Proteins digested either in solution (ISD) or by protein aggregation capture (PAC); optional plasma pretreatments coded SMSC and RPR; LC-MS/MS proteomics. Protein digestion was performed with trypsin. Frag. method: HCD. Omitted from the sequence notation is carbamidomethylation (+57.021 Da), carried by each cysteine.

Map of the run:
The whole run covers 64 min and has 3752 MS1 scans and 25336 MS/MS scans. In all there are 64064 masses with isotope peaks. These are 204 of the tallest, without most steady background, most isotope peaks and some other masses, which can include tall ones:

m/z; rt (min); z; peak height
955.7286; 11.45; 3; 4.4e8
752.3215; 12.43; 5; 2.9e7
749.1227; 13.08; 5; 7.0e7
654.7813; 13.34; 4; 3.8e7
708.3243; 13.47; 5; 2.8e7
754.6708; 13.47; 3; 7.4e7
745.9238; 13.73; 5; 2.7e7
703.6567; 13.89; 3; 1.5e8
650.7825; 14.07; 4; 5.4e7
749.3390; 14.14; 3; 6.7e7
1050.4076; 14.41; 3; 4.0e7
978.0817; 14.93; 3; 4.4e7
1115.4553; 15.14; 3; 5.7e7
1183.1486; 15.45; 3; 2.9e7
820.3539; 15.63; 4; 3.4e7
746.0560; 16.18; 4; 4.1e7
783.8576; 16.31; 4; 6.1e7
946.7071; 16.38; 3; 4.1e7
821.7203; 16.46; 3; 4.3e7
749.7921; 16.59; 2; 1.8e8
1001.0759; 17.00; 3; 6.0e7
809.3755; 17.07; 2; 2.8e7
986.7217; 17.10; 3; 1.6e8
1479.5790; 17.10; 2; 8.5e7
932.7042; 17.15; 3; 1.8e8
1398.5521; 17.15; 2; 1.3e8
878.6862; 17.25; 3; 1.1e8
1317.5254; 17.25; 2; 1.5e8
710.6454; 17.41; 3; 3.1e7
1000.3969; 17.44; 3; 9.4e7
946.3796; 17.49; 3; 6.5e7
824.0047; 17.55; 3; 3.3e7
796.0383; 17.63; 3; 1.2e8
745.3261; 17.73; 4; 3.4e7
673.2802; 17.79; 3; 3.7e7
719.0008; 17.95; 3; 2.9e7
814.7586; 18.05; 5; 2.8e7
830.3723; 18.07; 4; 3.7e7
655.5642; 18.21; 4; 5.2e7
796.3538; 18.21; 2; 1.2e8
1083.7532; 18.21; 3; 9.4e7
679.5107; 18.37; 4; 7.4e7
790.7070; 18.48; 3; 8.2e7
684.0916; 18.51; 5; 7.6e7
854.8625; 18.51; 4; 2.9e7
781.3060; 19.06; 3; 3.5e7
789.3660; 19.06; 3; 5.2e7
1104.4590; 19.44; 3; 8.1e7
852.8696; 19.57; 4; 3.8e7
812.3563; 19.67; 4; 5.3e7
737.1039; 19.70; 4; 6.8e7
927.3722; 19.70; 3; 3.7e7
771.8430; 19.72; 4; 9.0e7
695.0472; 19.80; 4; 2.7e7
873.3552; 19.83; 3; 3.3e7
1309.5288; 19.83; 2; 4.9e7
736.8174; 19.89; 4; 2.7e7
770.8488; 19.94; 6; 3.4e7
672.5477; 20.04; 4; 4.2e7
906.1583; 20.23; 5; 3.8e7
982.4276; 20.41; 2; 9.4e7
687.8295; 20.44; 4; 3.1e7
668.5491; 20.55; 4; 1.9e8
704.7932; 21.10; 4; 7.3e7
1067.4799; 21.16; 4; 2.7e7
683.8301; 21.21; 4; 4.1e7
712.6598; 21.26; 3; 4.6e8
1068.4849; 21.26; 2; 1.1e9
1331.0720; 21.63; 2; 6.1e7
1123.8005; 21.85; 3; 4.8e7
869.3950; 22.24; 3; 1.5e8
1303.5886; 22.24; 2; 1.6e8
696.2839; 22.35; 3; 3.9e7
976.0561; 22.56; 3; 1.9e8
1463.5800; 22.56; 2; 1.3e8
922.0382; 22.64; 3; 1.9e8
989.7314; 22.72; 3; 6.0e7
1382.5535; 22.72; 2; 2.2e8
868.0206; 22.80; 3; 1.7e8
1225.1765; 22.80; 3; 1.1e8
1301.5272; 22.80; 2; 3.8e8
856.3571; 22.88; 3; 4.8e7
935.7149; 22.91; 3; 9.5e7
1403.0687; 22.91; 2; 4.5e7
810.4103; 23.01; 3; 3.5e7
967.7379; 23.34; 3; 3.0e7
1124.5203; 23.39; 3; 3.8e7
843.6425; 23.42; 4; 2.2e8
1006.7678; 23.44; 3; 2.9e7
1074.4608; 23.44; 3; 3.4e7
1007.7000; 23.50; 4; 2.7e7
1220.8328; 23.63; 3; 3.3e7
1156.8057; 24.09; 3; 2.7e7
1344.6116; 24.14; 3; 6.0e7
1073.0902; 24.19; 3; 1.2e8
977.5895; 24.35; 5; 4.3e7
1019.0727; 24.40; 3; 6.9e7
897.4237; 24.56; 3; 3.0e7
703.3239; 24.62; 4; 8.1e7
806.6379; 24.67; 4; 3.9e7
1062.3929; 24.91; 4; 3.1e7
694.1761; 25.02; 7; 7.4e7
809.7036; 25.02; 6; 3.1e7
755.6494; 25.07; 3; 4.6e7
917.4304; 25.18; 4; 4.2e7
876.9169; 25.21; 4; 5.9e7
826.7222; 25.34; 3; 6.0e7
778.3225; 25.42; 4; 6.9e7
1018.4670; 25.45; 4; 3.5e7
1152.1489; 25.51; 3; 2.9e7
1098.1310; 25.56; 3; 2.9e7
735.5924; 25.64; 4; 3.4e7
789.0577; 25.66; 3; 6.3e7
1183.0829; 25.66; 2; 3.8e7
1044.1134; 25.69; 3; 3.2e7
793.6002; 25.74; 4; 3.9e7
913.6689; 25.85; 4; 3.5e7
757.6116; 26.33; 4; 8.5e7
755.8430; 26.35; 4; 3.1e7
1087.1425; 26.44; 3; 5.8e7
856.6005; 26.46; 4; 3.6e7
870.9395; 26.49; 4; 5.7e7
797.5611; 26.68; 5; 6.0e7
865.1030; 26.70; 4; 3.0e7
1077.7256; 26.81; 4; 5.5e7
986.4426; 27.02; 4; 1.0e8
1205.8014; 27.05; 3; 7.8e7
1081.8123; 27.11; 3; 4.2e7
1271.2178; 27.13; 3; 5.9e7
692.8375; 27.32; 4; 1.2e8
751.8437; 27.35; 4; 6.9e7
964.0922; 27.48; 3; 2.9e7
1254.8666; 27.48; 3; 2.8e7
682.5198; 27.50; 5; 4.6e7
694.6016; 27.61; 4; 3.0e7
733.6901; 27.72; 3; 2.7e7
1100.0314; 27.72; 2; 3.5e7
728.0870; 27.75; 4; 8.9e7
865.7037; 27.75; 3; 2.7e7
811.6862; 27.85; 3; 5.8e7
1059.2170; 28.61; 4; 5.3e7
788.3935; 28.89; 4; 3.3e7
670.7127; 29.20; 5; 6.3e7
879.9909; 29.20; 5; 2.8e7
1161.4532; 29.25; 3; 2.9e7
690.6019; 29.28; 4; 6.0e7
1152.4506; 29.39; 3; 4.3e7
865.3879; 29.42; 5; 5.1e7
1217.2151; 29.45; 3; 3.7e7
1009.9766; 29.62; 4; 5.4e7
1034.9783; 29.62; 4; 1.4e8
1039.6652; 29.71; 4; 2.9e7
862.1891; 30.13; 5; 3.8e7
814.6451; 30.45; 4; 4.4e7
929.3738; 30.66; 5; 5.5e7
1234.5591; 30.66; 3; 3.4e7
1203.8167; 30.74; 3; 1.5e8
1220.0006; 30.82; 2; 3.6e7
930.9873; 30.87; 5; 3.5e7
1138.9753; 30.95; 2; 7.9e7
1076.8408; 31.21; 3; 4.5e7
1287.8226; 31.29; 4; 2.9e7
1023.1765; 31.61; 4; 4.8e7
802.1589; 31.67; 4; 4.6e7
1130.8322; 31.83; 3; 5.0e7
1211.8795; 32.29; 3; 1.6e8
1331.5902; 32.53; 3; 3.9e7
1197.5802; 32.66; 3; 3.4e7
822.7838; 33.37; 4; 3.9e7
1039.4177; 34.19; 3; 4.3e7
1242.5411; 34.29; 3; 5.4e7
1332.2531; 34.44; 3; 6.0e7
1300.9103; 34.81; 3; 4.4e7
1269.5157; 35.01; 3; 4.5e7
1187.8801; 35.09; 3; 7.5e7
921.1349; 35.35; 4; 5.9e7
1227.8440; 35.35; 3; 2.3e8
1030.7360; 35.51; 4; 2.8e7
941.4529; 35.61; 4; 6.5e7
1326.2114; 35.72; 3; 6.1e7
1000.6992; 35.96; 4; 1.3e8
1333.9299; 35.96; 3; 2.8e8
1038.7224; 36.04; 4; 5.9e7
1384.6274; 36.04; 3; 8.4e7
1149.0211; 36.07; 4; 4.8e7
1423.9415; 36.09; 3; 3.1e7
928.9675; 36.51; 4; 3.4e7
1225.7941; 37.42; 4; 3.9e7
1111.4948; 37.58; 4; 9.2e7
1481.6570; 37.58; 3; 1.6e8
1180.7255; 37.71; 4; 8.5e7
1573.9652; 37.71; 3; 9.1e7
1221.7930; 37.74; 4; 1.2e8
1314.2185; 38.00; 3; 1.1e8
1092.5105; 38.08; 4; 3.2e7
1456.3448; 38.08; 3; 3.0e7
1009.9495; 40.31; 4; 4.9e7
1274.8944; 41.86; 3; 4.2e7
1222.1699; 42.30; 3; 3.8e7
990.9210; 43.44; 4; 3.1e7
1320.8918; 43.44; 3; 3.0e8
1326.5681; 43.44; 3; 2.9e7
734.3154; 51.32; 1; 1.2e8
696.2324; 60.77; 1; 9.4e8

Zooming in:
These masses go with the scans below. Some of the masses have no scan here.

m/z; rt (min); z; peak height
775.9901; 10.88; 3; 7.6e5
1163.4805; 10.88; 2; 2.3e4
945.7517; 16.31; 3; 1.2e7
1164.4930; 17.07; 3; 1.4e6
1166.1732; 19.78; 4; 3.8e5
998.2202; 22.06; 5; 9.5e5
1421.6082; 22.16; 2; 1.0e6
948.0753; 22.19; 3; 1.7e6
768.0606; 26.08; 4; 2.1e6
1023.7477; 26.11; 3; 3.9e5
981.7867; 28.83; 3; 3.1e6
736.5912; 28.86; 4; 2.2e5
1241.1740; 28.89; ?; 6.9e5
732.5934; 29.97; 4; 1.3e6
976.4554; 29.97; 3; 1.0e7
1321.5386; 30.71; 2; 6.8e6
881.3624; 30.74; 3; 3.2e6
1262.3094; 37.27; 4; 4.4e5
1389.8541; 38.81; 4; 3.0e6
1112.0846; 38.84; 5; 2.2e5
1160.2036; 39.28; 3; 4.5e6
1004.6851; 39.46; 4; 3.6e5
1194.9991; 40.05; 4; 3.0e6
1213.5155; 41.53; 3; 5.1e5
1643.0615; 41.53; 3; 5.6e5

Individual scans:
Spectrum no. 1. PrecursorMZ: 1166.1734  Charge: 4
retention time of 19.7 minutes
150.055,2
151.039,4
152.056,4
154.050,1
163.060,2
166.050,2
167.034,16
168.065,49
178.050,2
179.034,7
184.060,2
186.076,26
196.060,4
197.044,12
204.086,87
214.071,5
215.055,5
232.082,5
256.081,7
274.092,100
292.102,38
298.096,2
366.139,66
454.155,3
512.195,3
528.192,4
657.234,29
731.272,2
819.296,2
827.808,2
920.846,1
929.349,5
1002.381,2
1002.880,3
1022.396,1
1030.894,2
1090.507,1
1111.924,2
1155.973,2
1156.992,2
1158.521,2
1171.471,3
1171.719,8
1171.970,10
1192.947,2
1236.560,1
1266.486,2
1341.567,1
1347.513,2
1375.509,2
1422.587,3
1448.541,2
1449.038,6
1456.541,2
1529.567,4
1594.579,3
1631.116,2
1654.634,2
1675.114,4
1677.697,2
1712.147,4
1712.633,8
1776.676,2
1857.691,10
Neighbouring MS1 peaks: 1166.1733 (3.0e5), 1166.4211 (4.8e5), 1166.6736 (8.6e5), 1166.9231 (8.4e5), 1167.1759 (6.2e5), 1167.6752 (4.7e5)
Interpretation: CHEGN[Glycan:HexNAc5Hex6Fuc1NeuAc3]GTFECGACR
ID confidence: 90%
Explained peaks:
274.09: NeuAc-H2O
204.09: HexNAc
366.14: HexHexNAc
168.07: HexNAc-2H2O
292.10: NeuAc
657.23: HexHexNAcNeuAc
186.08: HexNAc-H2O
1857.69: Y1
929.35: Y1^2
214.07: b3^2
528.19: Hex2HexNAc
1002.88: Y1+Fuc^2 13C
1171.47: y10
512.20: HexHexNAcFuc
298.10: b2
1002.38: Y1+Fuc^2
1192.95: Y4^2
827.81: Y0^2
1030.89: Y2^2
1654.63: Y0
1111.92: Y3^2

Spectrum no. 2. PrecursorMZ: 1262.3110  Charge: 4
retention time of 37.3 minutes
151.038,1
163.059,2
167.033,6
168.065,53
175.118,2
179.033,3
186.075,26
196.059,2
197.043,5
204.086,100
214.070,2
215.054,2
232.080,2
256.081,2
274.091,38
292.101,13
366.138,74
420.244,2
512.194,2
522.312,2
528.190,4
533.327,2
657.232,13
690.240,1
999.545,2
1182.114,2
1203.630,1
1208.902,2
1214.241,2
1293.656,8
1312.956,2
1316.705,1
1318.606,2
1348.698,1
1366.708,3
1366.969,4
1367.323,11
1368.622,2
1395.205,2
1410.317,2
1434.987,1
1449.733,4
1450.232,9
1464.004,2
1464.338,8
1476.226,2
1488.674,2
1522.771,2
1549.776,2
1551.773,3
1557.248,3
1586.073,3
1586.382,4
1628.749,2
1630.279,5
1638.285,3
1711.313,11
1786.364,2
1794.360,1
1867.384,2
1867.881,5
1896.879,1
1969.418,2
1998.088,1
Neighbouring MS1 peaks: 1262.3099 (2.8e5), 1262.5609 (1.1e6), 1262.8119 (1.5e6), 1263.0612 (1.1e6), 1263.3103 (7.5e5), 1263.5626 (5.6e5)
Interpretation: unassigned

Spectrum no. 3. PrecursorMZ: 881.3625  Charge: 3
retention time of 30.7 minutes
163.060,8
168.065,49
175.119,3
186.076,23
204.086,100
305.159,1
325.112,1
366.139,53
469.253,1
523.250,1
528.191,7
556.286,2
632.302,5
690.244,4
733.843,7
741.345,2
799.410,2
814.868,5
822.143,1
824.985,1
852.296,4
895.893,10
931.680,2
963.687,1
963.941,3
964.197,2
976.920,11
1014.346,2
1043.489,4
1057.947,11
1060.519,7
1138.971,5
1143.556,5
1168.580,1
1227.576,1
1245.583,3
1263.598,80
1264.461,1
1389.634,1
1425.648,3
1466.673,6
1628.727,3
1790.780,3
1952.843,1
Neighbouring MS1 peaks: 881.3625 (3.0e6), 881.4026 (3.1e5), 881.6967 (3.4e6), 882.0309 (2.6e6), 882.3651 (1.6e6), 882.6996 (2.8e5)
Interpretation: FN[Glycan:HexNAc3Hex6]GSVSFFR
ID confidence: 90%
Explained peaks:
204.09: HexNAc
1263.60: Y1
366.14: HexHexNAc
168.07: HexNAc-2H2O
186.08: HexNAc-H2O
976.92: Y5^2
895.89: Y4^2
1060.52: Y0
528.19: Hex2HexNAc
733.84: Y2^2
1466.67: Y2
814.87: Y3^2
632.30: Y1^2
1790.78: Y4
175.12: y1
1628.73: Y3
799.41: y7
556.29: y4
305.16: y2-NH3
1952.84: Y5
469.25: y3

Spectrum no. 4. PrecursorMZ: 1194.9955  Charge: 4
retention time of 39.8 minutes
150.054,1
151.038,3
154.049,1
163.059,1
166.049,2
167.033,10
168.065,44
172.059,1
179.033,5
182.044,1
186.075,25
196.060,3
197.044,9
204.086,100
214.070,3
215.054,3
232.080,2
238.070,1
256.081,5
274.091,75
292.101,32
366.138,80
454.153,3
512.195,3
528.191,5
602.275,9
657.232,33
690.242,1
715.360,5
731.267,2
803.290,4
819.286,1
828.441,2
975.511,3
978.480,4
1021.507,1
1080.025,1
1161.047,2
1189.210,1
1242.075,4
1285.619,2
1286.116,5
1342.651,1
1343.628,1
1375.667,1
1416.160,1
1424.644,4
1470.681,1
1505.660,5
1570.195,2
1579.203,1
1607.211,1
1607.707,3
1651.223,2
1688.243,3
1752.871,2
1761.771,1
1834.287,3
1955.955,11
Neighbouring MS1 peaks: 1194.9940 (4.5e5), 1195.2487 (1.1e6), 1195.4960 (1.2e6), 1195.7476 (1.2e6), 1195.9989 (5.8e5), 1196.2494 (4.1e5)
Interpretation: YTGNASALFILPDQDK, glycosylated (about 3024 Da of glycan, composition uncertain)
ID confidence: 90%
Explained peaks:
204.09: HexNAc
366.14: HexHexNAc
274.09: NeuAc-H2O
168.07: HexNAc-2H2O
657.23: HexHexNAcNeuAc
292.10: NeuAc
186.08: HexNAc-H2O
1955.96: Y1
602.28: y5
528.19: Hex2HexNAc
715.36: y6
978.48: Y1^2
1242.08: Y4^2
512.20: HexHexNAcFuc
975.51: y8
1752.87: Y0
1161.05: Y3^2
828.44: y7
1080.03: Y2^2
1021.51: b10-NH3

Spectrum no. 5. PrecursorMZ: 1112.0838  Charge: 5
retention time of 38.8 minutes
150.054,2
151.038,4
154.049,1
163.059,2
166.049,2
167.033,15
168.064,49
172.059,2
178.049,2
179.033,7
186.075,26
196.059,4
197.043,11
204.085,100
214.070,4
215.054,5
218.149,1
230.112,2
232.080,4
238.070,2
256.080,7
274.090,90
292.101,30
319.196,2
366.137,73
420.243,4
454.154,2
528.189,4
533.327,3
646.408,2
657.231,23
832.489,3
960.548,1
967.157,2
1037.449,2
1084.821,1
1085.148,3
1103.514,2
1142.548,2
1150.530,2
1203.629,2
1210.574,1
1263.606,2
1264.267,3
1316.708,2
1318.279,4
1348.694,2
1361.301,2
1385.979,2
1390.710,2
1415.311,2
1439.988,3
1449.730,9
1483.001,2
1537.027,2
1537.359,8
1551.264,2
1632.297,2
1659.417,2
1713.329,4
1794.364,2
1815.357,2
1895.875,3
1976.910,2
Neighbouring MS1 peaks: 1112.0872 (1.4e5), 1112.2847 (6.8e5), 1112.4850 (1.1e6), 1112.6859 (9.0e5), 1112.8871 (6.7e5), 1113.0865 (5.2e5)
Interpretation: M[Oxidation]VSHHN[Glycan:HexNAc5Hex6NeuAc3]LTTGATLINEQWLLTTAK
ID confidence: 90%
Explained peaks:
204.09: HexNAc
274.09: NeuAc-H2O
366.14: HexHexNAc
168.06: HexNAc-2H2O
292.10: NeuAc
186.08: HexNAc-H2O
657.23: HexHexNAcNeuAc
1449.73: Y1^2
528.19: Hex2HexNAc
1713.33: Y4^2
420.24: y4
533.33: y5
832.49: y7
1551.26: Y2^2
1203.63: y10
646.41: y6
1632.30: Y3^2
1316.71: y11
1142.55: Y4^3
230.11: internal TGA
319.20: y3
218.15: y2
960.55: y8

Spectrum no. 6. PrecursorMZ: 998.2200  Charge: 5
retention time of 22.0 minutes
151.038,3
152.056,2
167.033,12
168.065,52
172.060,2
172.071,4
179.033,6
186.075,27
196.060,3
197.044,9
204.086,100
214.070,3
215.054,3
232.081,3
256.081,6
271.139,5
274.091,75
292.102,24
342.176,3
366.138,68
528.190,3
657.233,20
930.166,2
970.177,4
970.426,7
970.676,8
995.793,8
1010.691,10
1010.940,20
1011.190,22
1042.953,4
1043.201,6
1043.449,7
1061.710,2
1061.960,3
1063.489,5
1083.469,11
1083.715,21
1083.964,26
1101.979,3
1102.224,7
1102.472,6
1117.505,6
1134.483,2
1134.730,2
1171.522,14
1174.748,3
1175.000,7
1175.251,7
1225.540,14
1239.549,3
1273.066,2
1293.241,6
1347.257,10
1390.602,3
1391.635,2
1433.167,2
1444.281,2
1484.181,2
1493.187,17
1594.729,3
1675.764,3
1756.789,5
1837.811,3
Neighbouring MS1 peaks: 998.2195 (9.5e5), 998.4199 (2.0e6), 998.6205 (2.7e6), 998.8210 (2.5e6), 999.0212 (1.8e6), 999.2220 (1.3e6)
Interpretation: no confident match

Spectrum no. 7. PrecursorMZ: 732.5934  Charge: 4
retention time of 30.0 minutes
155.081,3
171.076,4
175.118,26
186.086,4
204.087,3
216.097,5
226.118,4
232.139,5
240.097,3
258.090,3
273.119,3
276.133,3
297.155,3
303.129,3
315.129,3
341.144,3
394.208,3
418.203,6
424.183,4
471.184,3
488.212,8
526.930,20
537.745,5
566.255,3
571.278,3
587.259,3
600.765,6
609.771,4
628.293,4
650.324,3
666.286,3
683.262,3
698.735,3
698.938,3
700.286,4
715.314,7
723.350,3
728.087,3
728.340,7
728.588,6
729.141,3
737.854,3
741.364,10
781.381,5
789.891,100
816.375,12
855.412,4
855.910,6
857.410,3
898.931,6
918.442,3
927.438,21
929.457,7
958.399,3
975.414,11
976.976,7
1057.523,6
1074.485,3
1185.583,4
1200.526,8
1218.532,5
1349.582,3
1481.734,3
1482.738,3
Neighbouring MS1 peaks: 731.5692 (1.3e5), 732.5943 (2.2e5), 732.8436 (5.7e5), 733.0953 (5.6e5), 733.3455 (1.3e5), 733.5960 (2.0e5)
Interpretation: SGASGPENFQVGSMPPAQQQITSGQMHR
ID confidence: 99%
Explained peaks:
789.89: y14^2
175.12: y1
927.44: y17^2
526.93: y14^3
816.38: y7
975.41: b10
741.36: y13^2
488.21: internal PENF
1200.53: b13-H2O
976.98: y18^2
929.46: y8
728.34: precursor-NH3^4
898.93: y16^2
728.59: precursor-NH3^4 13C
855.91: y15^2 13C
1057.52: y9
216.10: b3
781.38: y21^3
1218.53: b13
700.29: b8
855.41: y15^2
1185.58: y10
628.29: y5
186.09: internal GQ
1482.74: y13 13C
958.40: b10-NH3
276.13: internal FQ
155.08: internal GP
1074.49: b11
341.14: internal PEN
394.21: internal PPAQ
650.32: internal PPAQQQ
297.16: internal PAQ
273.12: internal SGQ
1349.58: b14
918.44: y17-H2O^2
1481.73: y13
571.28: y4
303.13: b4
683.26: b8-NH3
728.09: precursor-H2O^4

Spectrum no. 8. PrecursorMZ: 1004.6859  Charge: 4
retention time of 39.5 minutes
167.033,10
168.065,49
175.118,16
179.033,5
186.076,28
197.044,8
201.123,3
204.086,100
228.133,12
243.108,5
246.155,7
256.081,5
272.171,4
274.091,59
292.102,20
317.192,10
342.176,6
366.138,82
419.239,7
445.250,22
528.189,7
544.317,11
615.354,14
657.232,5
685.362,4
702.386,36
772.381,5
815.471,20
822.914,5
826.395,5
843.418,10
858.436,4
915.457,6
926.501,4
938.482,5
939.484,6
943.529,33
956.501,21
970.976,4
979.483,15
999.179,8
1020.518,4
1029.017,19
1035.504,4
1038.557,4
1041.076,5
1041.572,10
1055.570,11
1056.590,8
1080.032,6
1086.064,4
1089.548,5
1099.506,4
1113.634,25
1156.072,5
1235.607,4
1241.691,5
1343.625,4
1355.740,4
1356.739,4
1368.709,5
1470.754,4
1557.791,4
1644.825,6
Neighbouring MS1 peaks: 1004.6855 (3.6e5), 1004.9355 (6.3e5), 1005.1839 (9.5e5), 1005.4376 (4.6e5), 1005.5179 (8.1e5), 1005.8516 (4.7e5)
Interpretation: no confident match

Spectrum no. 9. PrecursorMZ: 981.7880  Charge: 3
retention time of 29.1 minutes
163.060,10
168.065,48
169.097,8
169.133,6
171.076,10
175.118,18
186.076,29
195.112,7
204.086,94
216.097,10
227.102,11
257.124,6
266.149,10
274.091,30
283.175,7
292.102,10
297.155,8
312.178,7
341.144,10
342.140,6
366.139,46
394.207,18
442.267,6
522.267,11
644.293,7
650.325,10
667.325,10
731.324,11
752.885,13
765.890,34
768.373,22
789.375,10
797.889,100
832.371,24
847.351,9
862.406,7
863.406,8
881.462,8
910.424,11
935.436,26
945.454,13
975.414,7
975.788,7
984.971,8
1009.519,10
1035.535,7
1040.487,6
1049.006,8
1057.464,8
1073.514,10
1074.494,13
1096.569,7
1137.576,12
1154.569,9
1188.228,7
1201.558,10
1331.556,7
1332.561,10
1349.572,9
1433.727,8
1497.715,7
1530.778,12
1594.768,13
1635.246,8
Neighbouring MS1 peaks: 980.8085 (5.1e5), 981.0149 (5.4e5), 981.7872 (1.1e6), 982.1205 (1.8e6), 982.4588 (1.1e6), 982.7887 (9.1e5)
Relative to scan 7, this peptide measures about 16.00 Da heavier. Shared peaks include that scan's b3, b10, b11, b14 and y1. Moved by the same mass: that scan's y5 to 644.29, y7 to 832.37, y8 to 945.45, y9 to 1073.51, y10 to 1201.56.
Interpretation: SGASGPENFQVGSMPPAQQQITSGQM[Oxidation]HR
ID confidence: 99%
Explained peaks:
797.89: y14^2
765.89: y14-CH4SO^2
935.44: y17^2
832.37: y7
768.37: y7-CH4SO
394.21: internal PPAQ
175.12: y1
1074.49: b11
945.45: y8
1594.77: y14
1530.78: y14-CH4SO
1137.58: y10-CH4SO
731.32: y6
522.27: internal PPAQQ
341.14: internal PEN
1201.56: y10
650.33: internal PPAQQQ
266.15: internal PPA
216.10: b3
1073.51: y9
1009.52: y9-CH4SO
667.33: y6-CH4SO
1332.56: b14-NH3
789.38: y14-NH3^2
1349.57: b14
847.35: b9
984.97: y18^2
1049.01: y19^2
863.41: y15^2
1433.73: y13-CH4SO
1057.46: b11-NH3
881.46: y8-CH4SO
297.16: internal PAQ
1331.56: b14-H2O
975.79: precursor-H2O^3
644.29: y5
1497.72: y13
312.18: y2
975.41: b10
342.14: b5-H2O
1040.49: y19-NH3^2

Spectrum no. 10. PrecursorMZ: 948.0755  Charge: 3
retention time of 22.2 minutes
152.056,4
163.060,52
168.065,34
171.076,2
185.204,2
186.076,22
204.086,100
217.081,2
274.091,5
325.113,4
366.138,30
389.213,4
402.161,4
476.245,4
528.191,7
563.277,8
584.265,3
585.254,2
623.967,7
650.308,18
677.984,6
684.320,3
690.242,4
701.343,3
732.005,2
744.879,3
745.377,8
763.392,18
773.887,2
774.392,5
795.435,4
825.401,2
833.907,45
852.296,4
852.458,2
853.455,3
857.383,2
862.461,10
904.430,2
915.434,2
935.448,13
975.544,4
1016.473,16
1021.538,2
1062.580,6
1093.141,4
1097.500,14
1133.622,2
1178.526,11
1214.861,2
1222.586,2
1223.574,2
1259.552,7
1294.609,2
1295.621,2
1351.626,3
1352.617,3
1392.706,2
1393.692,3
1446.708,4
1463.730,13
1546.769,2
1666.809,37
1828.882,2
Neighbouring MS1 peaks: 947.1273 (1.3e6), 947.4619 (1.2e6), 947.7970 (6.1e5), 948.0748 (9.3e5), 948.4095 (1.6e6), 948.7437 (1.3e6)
Interpretation: SENASLVLSSSNQK, glycosylated (about 1378 Da of glycan, composition uncertain)
ID confidence: 90%
Explained peaks:
204.09: HexNAc
833.91: Y1^2
1666.81: Y1
168.07: HexNAc-2H2O
366.14: HexHexNAc
186.08: HexNAc-H2O
650.31: y6
763.39: y7
1016.47: Y3^2
1097.50: Y4^2
1463.73: Y0
935.45: Y2^2
1178.53: Y5^2
862.46: y8
563.28: y5
745.38: y7-H2O
528.19: Hex2HexNAc
623.97: Y2^3
1062.58: y10
677.98: Y3^3
402.16: b4
476.25: y4
975.54: y9
389.21: y3
701.34: b7
584.27: b6-H2O
684.32: b7-NH3
1133.62: y11
217.08: b2
585.25: b6-NH3
732.01: Y4^3

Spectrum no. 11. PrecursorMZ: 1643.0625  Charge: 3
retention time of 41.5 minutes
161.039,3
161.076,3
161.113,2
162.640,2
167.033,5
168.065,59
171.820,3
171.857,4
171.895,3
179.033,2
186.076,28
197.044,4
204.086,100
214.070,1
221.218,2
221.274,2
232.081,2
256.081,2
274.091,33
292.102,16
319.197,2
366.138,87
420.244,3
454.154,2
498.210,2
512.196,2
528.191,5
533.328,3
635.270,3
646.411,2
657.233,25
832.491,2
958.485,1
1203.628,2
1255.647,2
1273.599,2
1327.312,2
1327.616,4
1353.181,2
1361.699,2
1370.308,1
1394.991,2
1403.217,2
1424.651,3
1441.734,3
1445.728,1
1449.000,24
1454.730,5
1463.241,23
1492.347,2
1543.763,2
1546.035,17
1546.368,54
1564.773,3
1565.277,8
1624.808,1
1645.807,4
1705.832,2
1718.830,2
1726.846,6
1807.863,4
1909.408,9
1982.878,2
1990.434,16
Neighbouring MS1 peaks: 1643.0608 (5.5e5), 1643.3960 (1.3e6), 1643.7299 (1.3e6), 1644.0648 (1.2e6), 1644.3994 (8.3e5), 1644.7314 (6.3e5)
Interpretation: no peptide assigned

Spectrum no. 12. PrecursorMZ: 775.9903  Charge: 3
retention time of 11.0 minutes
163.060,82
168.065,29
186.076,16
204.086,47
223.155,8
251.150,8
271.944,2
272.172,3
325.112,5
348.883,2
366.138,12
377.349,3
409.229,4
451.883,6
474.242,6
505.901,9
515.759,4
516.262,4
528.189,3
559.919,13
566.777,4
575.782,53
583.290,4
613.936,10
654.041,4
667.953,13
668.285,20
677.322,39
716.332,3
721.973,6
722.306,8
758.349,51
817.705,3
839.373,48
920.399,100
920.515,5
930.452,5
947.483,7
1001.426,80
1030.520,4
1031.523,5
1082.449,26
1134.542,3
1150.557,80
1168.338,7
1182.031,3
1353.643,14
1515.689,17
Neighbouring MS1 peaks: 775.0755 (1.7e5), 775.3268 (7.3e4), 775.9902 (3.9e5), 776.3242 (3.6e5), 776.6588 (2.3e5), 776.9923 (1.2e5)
Interpretation: HLN[Glycan:HexNAc2Hex6]SSHPR
ID confidence: 90%
Explained peaks:
920.40: Y5^2
1150.56: Y1
575.78: Y1^2
758.35: Y3^2
839.37: Y4^2
204.09: HexNAc
677.32: Y2^2
168.07: HexNAc-2H2O
1515.69: Y3
186.08: HexNAc-H2O
1353.64: Y2
559.92: Y4^3
366.14: HexHexNAc
613.94: Y5^3
505.90: Y3^3
223.16: a2
251.15: b2
947.48: Y0
474.24: Y0^2
451.88: Y2^3
583.29: y5
409.23: y3
272.17: y2
528.19: Hex2HexNAc

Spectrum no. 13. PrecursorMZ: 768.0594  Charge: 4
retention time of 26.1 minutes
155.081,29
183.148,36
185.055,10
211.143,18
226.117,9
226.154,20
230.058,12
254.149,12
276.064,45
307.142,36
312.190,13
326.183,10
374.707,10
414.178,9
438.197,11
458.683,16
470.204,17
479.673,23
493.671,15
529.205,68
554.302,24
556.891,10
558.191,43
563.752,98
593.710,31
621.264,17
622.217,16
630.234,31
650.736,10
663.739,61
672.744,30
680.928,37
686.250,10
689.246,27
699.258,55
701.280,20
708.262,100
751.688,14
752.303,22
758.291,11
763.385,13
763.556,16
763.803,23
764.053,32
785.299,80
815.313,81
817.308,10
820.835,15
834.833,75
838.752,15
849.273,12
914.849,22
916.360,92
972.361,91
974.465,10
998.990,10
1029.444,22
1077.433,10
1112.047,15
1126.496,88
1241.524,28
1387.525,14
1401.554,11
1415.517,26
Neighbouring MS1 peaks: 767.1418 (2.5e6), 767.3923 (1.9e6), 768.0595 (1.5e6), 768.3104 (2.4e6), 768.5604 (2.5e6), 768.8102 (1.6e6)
Interpretation: CRPCDCHEAGTAPGVCDPLTGQCYCK
ID confidence: 99%
Explained peaks:
708.26: b12^2
563.75: y9^2
916.36: y7
972.36: b17^2
1126.50: y9
815.31: y6
785.30: b14^2
834.83: b15^2
529.21: internal PGVCD
663.74: b11-H2O^2
699.26: b12-H2O^2
276.06: internal CD
558.19: b8^2
680.93: b18^3
307.14: y2
183.15: internal PL-CO
764.05: precursor-NH3^4 13C
630.23: y4
593.71: b9^2
672.74: b11^2
155.08: internal PG
1241.52: y10
689.25: b5
1415.52: b12
763.80: precursor-NH3^4
914.85: b16^2
752.30: b20^3
1029.44: y8
701.28: y11^2
211.14: internal PL
621.26: y10^2
470.20: y3
458.68: y7^2
763.56: precursor-H2O^4
622.22: b10^2
493.67: b7^2
1387.53: a12
312.19: internal PLT
849.27: b6
254.15: internal PGV
1401.55: y11
758.29: y5
556.89: b15^3
1077.43: b19^2
226.12: internal APG
414.18: internal PGVC

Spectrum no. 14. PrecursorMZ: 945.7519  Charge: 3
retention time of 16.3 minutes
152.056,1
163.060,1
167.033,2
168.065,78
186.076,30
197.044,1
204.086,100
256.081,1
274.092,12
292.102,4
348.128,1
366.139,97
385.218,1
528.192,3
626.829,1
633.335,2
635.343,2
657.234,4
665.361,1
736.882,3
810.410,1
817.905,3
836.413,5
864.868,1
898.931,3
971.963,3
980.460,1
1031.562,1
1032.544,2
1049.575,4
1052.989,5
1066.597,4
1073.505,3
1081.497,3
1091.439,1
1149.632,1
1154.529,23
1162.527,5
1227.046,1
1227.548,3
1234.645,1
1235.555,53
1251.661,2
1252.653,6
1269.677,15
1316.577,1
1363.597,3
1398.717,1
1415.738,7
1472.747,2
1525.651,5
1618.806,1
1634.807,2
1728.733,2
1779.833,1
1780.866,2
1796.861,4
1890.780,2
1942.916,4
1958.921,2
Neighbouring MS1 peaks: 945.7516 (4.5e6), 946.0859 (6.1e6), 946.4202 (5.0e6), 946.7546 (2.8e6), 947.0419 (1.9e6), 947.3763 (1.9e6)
Interpretation: unidentified

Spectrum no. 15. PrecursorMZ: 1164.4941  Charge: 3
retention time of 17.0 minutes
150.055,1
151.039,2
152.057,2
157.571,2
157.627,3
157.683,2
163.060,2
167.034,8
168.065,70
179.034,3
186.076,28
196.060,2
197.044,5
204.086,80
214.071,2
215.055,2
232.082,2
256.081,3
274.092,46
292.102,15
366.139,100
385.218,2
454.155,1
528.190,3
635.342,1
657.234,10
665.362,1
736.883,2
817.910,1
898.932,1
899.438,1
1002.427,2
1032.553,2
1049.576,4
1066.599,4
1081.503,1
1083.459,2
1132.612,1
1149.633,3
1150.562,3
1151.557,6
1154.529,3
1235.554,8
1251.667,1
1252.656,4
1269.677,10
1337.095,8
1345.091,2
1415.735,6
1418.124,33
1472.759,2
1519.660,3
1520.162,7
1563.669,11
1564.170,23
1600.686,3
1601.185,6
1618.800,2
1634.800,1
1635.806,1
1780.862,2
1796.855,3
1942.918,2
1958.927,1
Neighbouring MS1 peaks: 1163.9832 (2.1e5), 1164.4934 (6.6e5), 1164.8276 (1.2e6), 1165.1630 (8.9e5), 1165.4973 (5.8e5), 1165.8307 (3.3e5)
Interpretation: unknown

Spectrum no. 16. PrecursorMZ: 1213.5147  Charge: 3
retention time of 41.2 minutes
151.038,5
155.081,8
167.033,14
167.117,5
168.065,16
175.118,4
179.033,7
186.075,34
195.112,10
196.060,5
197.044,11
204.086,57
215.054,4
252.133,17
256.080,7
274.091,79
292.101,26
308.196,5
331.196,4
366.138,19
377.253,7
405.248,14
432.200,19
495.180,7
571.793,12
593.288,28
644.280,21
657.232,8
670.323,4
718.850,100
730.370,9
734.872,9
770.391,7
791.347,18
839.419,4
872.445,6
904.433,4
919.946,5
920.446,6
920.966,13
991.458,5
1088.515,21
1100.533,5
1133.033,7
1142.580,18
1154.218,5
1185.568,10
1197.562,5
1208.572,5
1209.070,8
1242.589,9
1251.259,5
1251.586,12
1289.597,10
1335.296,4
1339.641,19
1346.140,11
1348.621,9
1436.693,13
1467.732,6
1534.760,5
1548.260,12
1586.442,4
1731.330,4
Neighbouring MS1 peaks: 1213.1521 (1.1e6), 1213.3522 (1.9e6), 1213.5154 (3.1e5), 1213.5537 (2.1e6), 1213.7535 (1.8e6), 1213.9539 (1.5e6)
Interpretation: unassigned

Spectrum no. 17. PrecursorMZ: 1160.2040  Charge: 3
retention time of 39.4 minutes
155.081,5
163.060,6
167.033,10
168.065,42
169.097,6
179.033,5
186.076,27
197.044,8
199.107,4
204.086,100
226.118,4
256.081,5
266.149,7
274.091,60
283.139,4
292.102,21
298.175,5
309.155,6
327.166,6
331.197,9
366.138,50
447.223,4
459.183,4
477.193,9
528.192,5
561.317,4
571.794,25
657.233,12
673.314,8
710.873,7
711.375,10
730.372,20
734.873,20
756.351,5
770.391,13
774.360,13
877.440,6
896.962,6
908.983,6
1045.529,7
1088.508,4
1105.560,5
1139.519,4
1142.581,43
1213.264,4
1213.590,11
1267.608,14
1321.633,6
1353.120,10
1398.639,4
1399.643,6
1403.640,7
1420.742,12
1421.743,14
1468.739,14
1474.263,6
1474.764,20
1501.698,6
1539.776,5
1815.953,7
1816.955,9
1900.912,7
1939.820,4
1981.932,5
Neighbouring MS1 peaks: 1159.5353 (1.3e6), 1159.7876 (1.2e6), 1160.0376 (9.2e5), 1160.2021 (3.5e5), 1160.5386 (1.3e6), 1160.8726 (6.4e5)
Interpretation: SSSSQPVTPVS[Phospho]PVWS[Phospho]PGVAPTQPPAFPTSNPSK
ID confidence: 80%
Explained peaks:
1142.58: y11
571.79: y11^2
734.87: y14^2
730.37: y7
1468.74: y14
774.36: b8
770.39: y15^2
1353.12: y25^2
477.19: b5
331.20: y3
673.31: b7
1403.64: y26^2
1045.53: y10
266.15: internal PPA
877.44: y8
309.16: internal PTQ-H2O
1501.70: y28^2
327.17: internal PTQ
896.96: y18^2
756.35: b8-H2O
1539.78: y15
298.18: internal PVT
1939.82: b18
459.18: b5-H2O

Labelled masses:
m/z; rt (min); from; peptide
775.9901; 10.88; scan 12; HLN[Glycan:HexNAc2Hex6]SSHPR
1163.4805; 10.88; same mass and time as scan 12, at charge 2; HLN[Glycan:HexNAc2Hex6]SSHPR
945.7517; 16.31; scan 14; unknown
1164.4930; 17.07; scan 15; unknown
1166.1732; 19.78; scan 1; CHEGN[Glycan:HexNAc5Hex6Fuc1NeuAc3]GTFECGACR
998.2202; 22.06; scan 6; unknown
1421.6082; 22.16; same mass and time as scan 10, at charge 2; SENASLVLSSSNQK with an N-glycan of about 1378 Da, composition not settled
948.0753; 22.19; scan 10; SENASLVLSSSNQK, glycosylated (about 1378 Da of glycan, composition uncertain)
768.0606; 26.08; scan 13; CRPCDCHEAGTAPGVCDPLTGQCYCK
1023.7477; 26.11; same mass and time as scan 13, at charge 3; CRPCDCHEAGTAPGVCDPLTGQCYCK
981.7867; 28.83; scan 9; SGASGPENFQVGSMPPAQQQITSGQM[Oxidation]HR
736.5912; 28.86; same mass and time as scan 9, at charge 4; SGASGPENFQVGSMPPAQQQITSGQM[Oxidation]HR
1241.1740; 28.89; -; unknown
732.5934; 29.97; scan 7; SGASGPENFQVGSMPPAQQQITSGQMHR
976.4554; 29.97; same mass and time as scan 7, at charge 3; SGASGPENFQVGSMPPAQQQITSGQMHR
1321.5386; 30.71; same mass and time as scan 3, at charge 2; FN[Glycan:HexNAc3Hex6]GSVSFFR
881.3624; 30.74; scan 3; FN[Glycan:HexNAc3Hex6]GSVSFFR
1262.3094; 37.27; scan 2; unknown
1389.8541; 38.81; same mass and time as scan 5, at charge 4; M[Oxidation]VSHHN[Glycan:HexNAc5Hex6NeuAc3]LTTGATLINEQWLLTTAK
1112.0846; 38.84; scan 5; M[Oxidation]VSHHN[Glycan:HexNAc5Hex6NeuAc3]LTTGATLINEQWLLTTAK
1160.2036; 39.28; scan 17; SSSSQPVTPVS[Phospho]PVWS[Phospho]PGVAPTQPPAFPTSNPSK (uncertain)
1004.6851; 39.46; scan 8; unknown
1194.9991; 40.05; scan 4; YTGNASALFILPDQDK with an N-glycan of about 3024 Da, composition not settled
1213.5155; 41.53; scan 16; unknown
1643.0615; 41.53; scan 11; unknown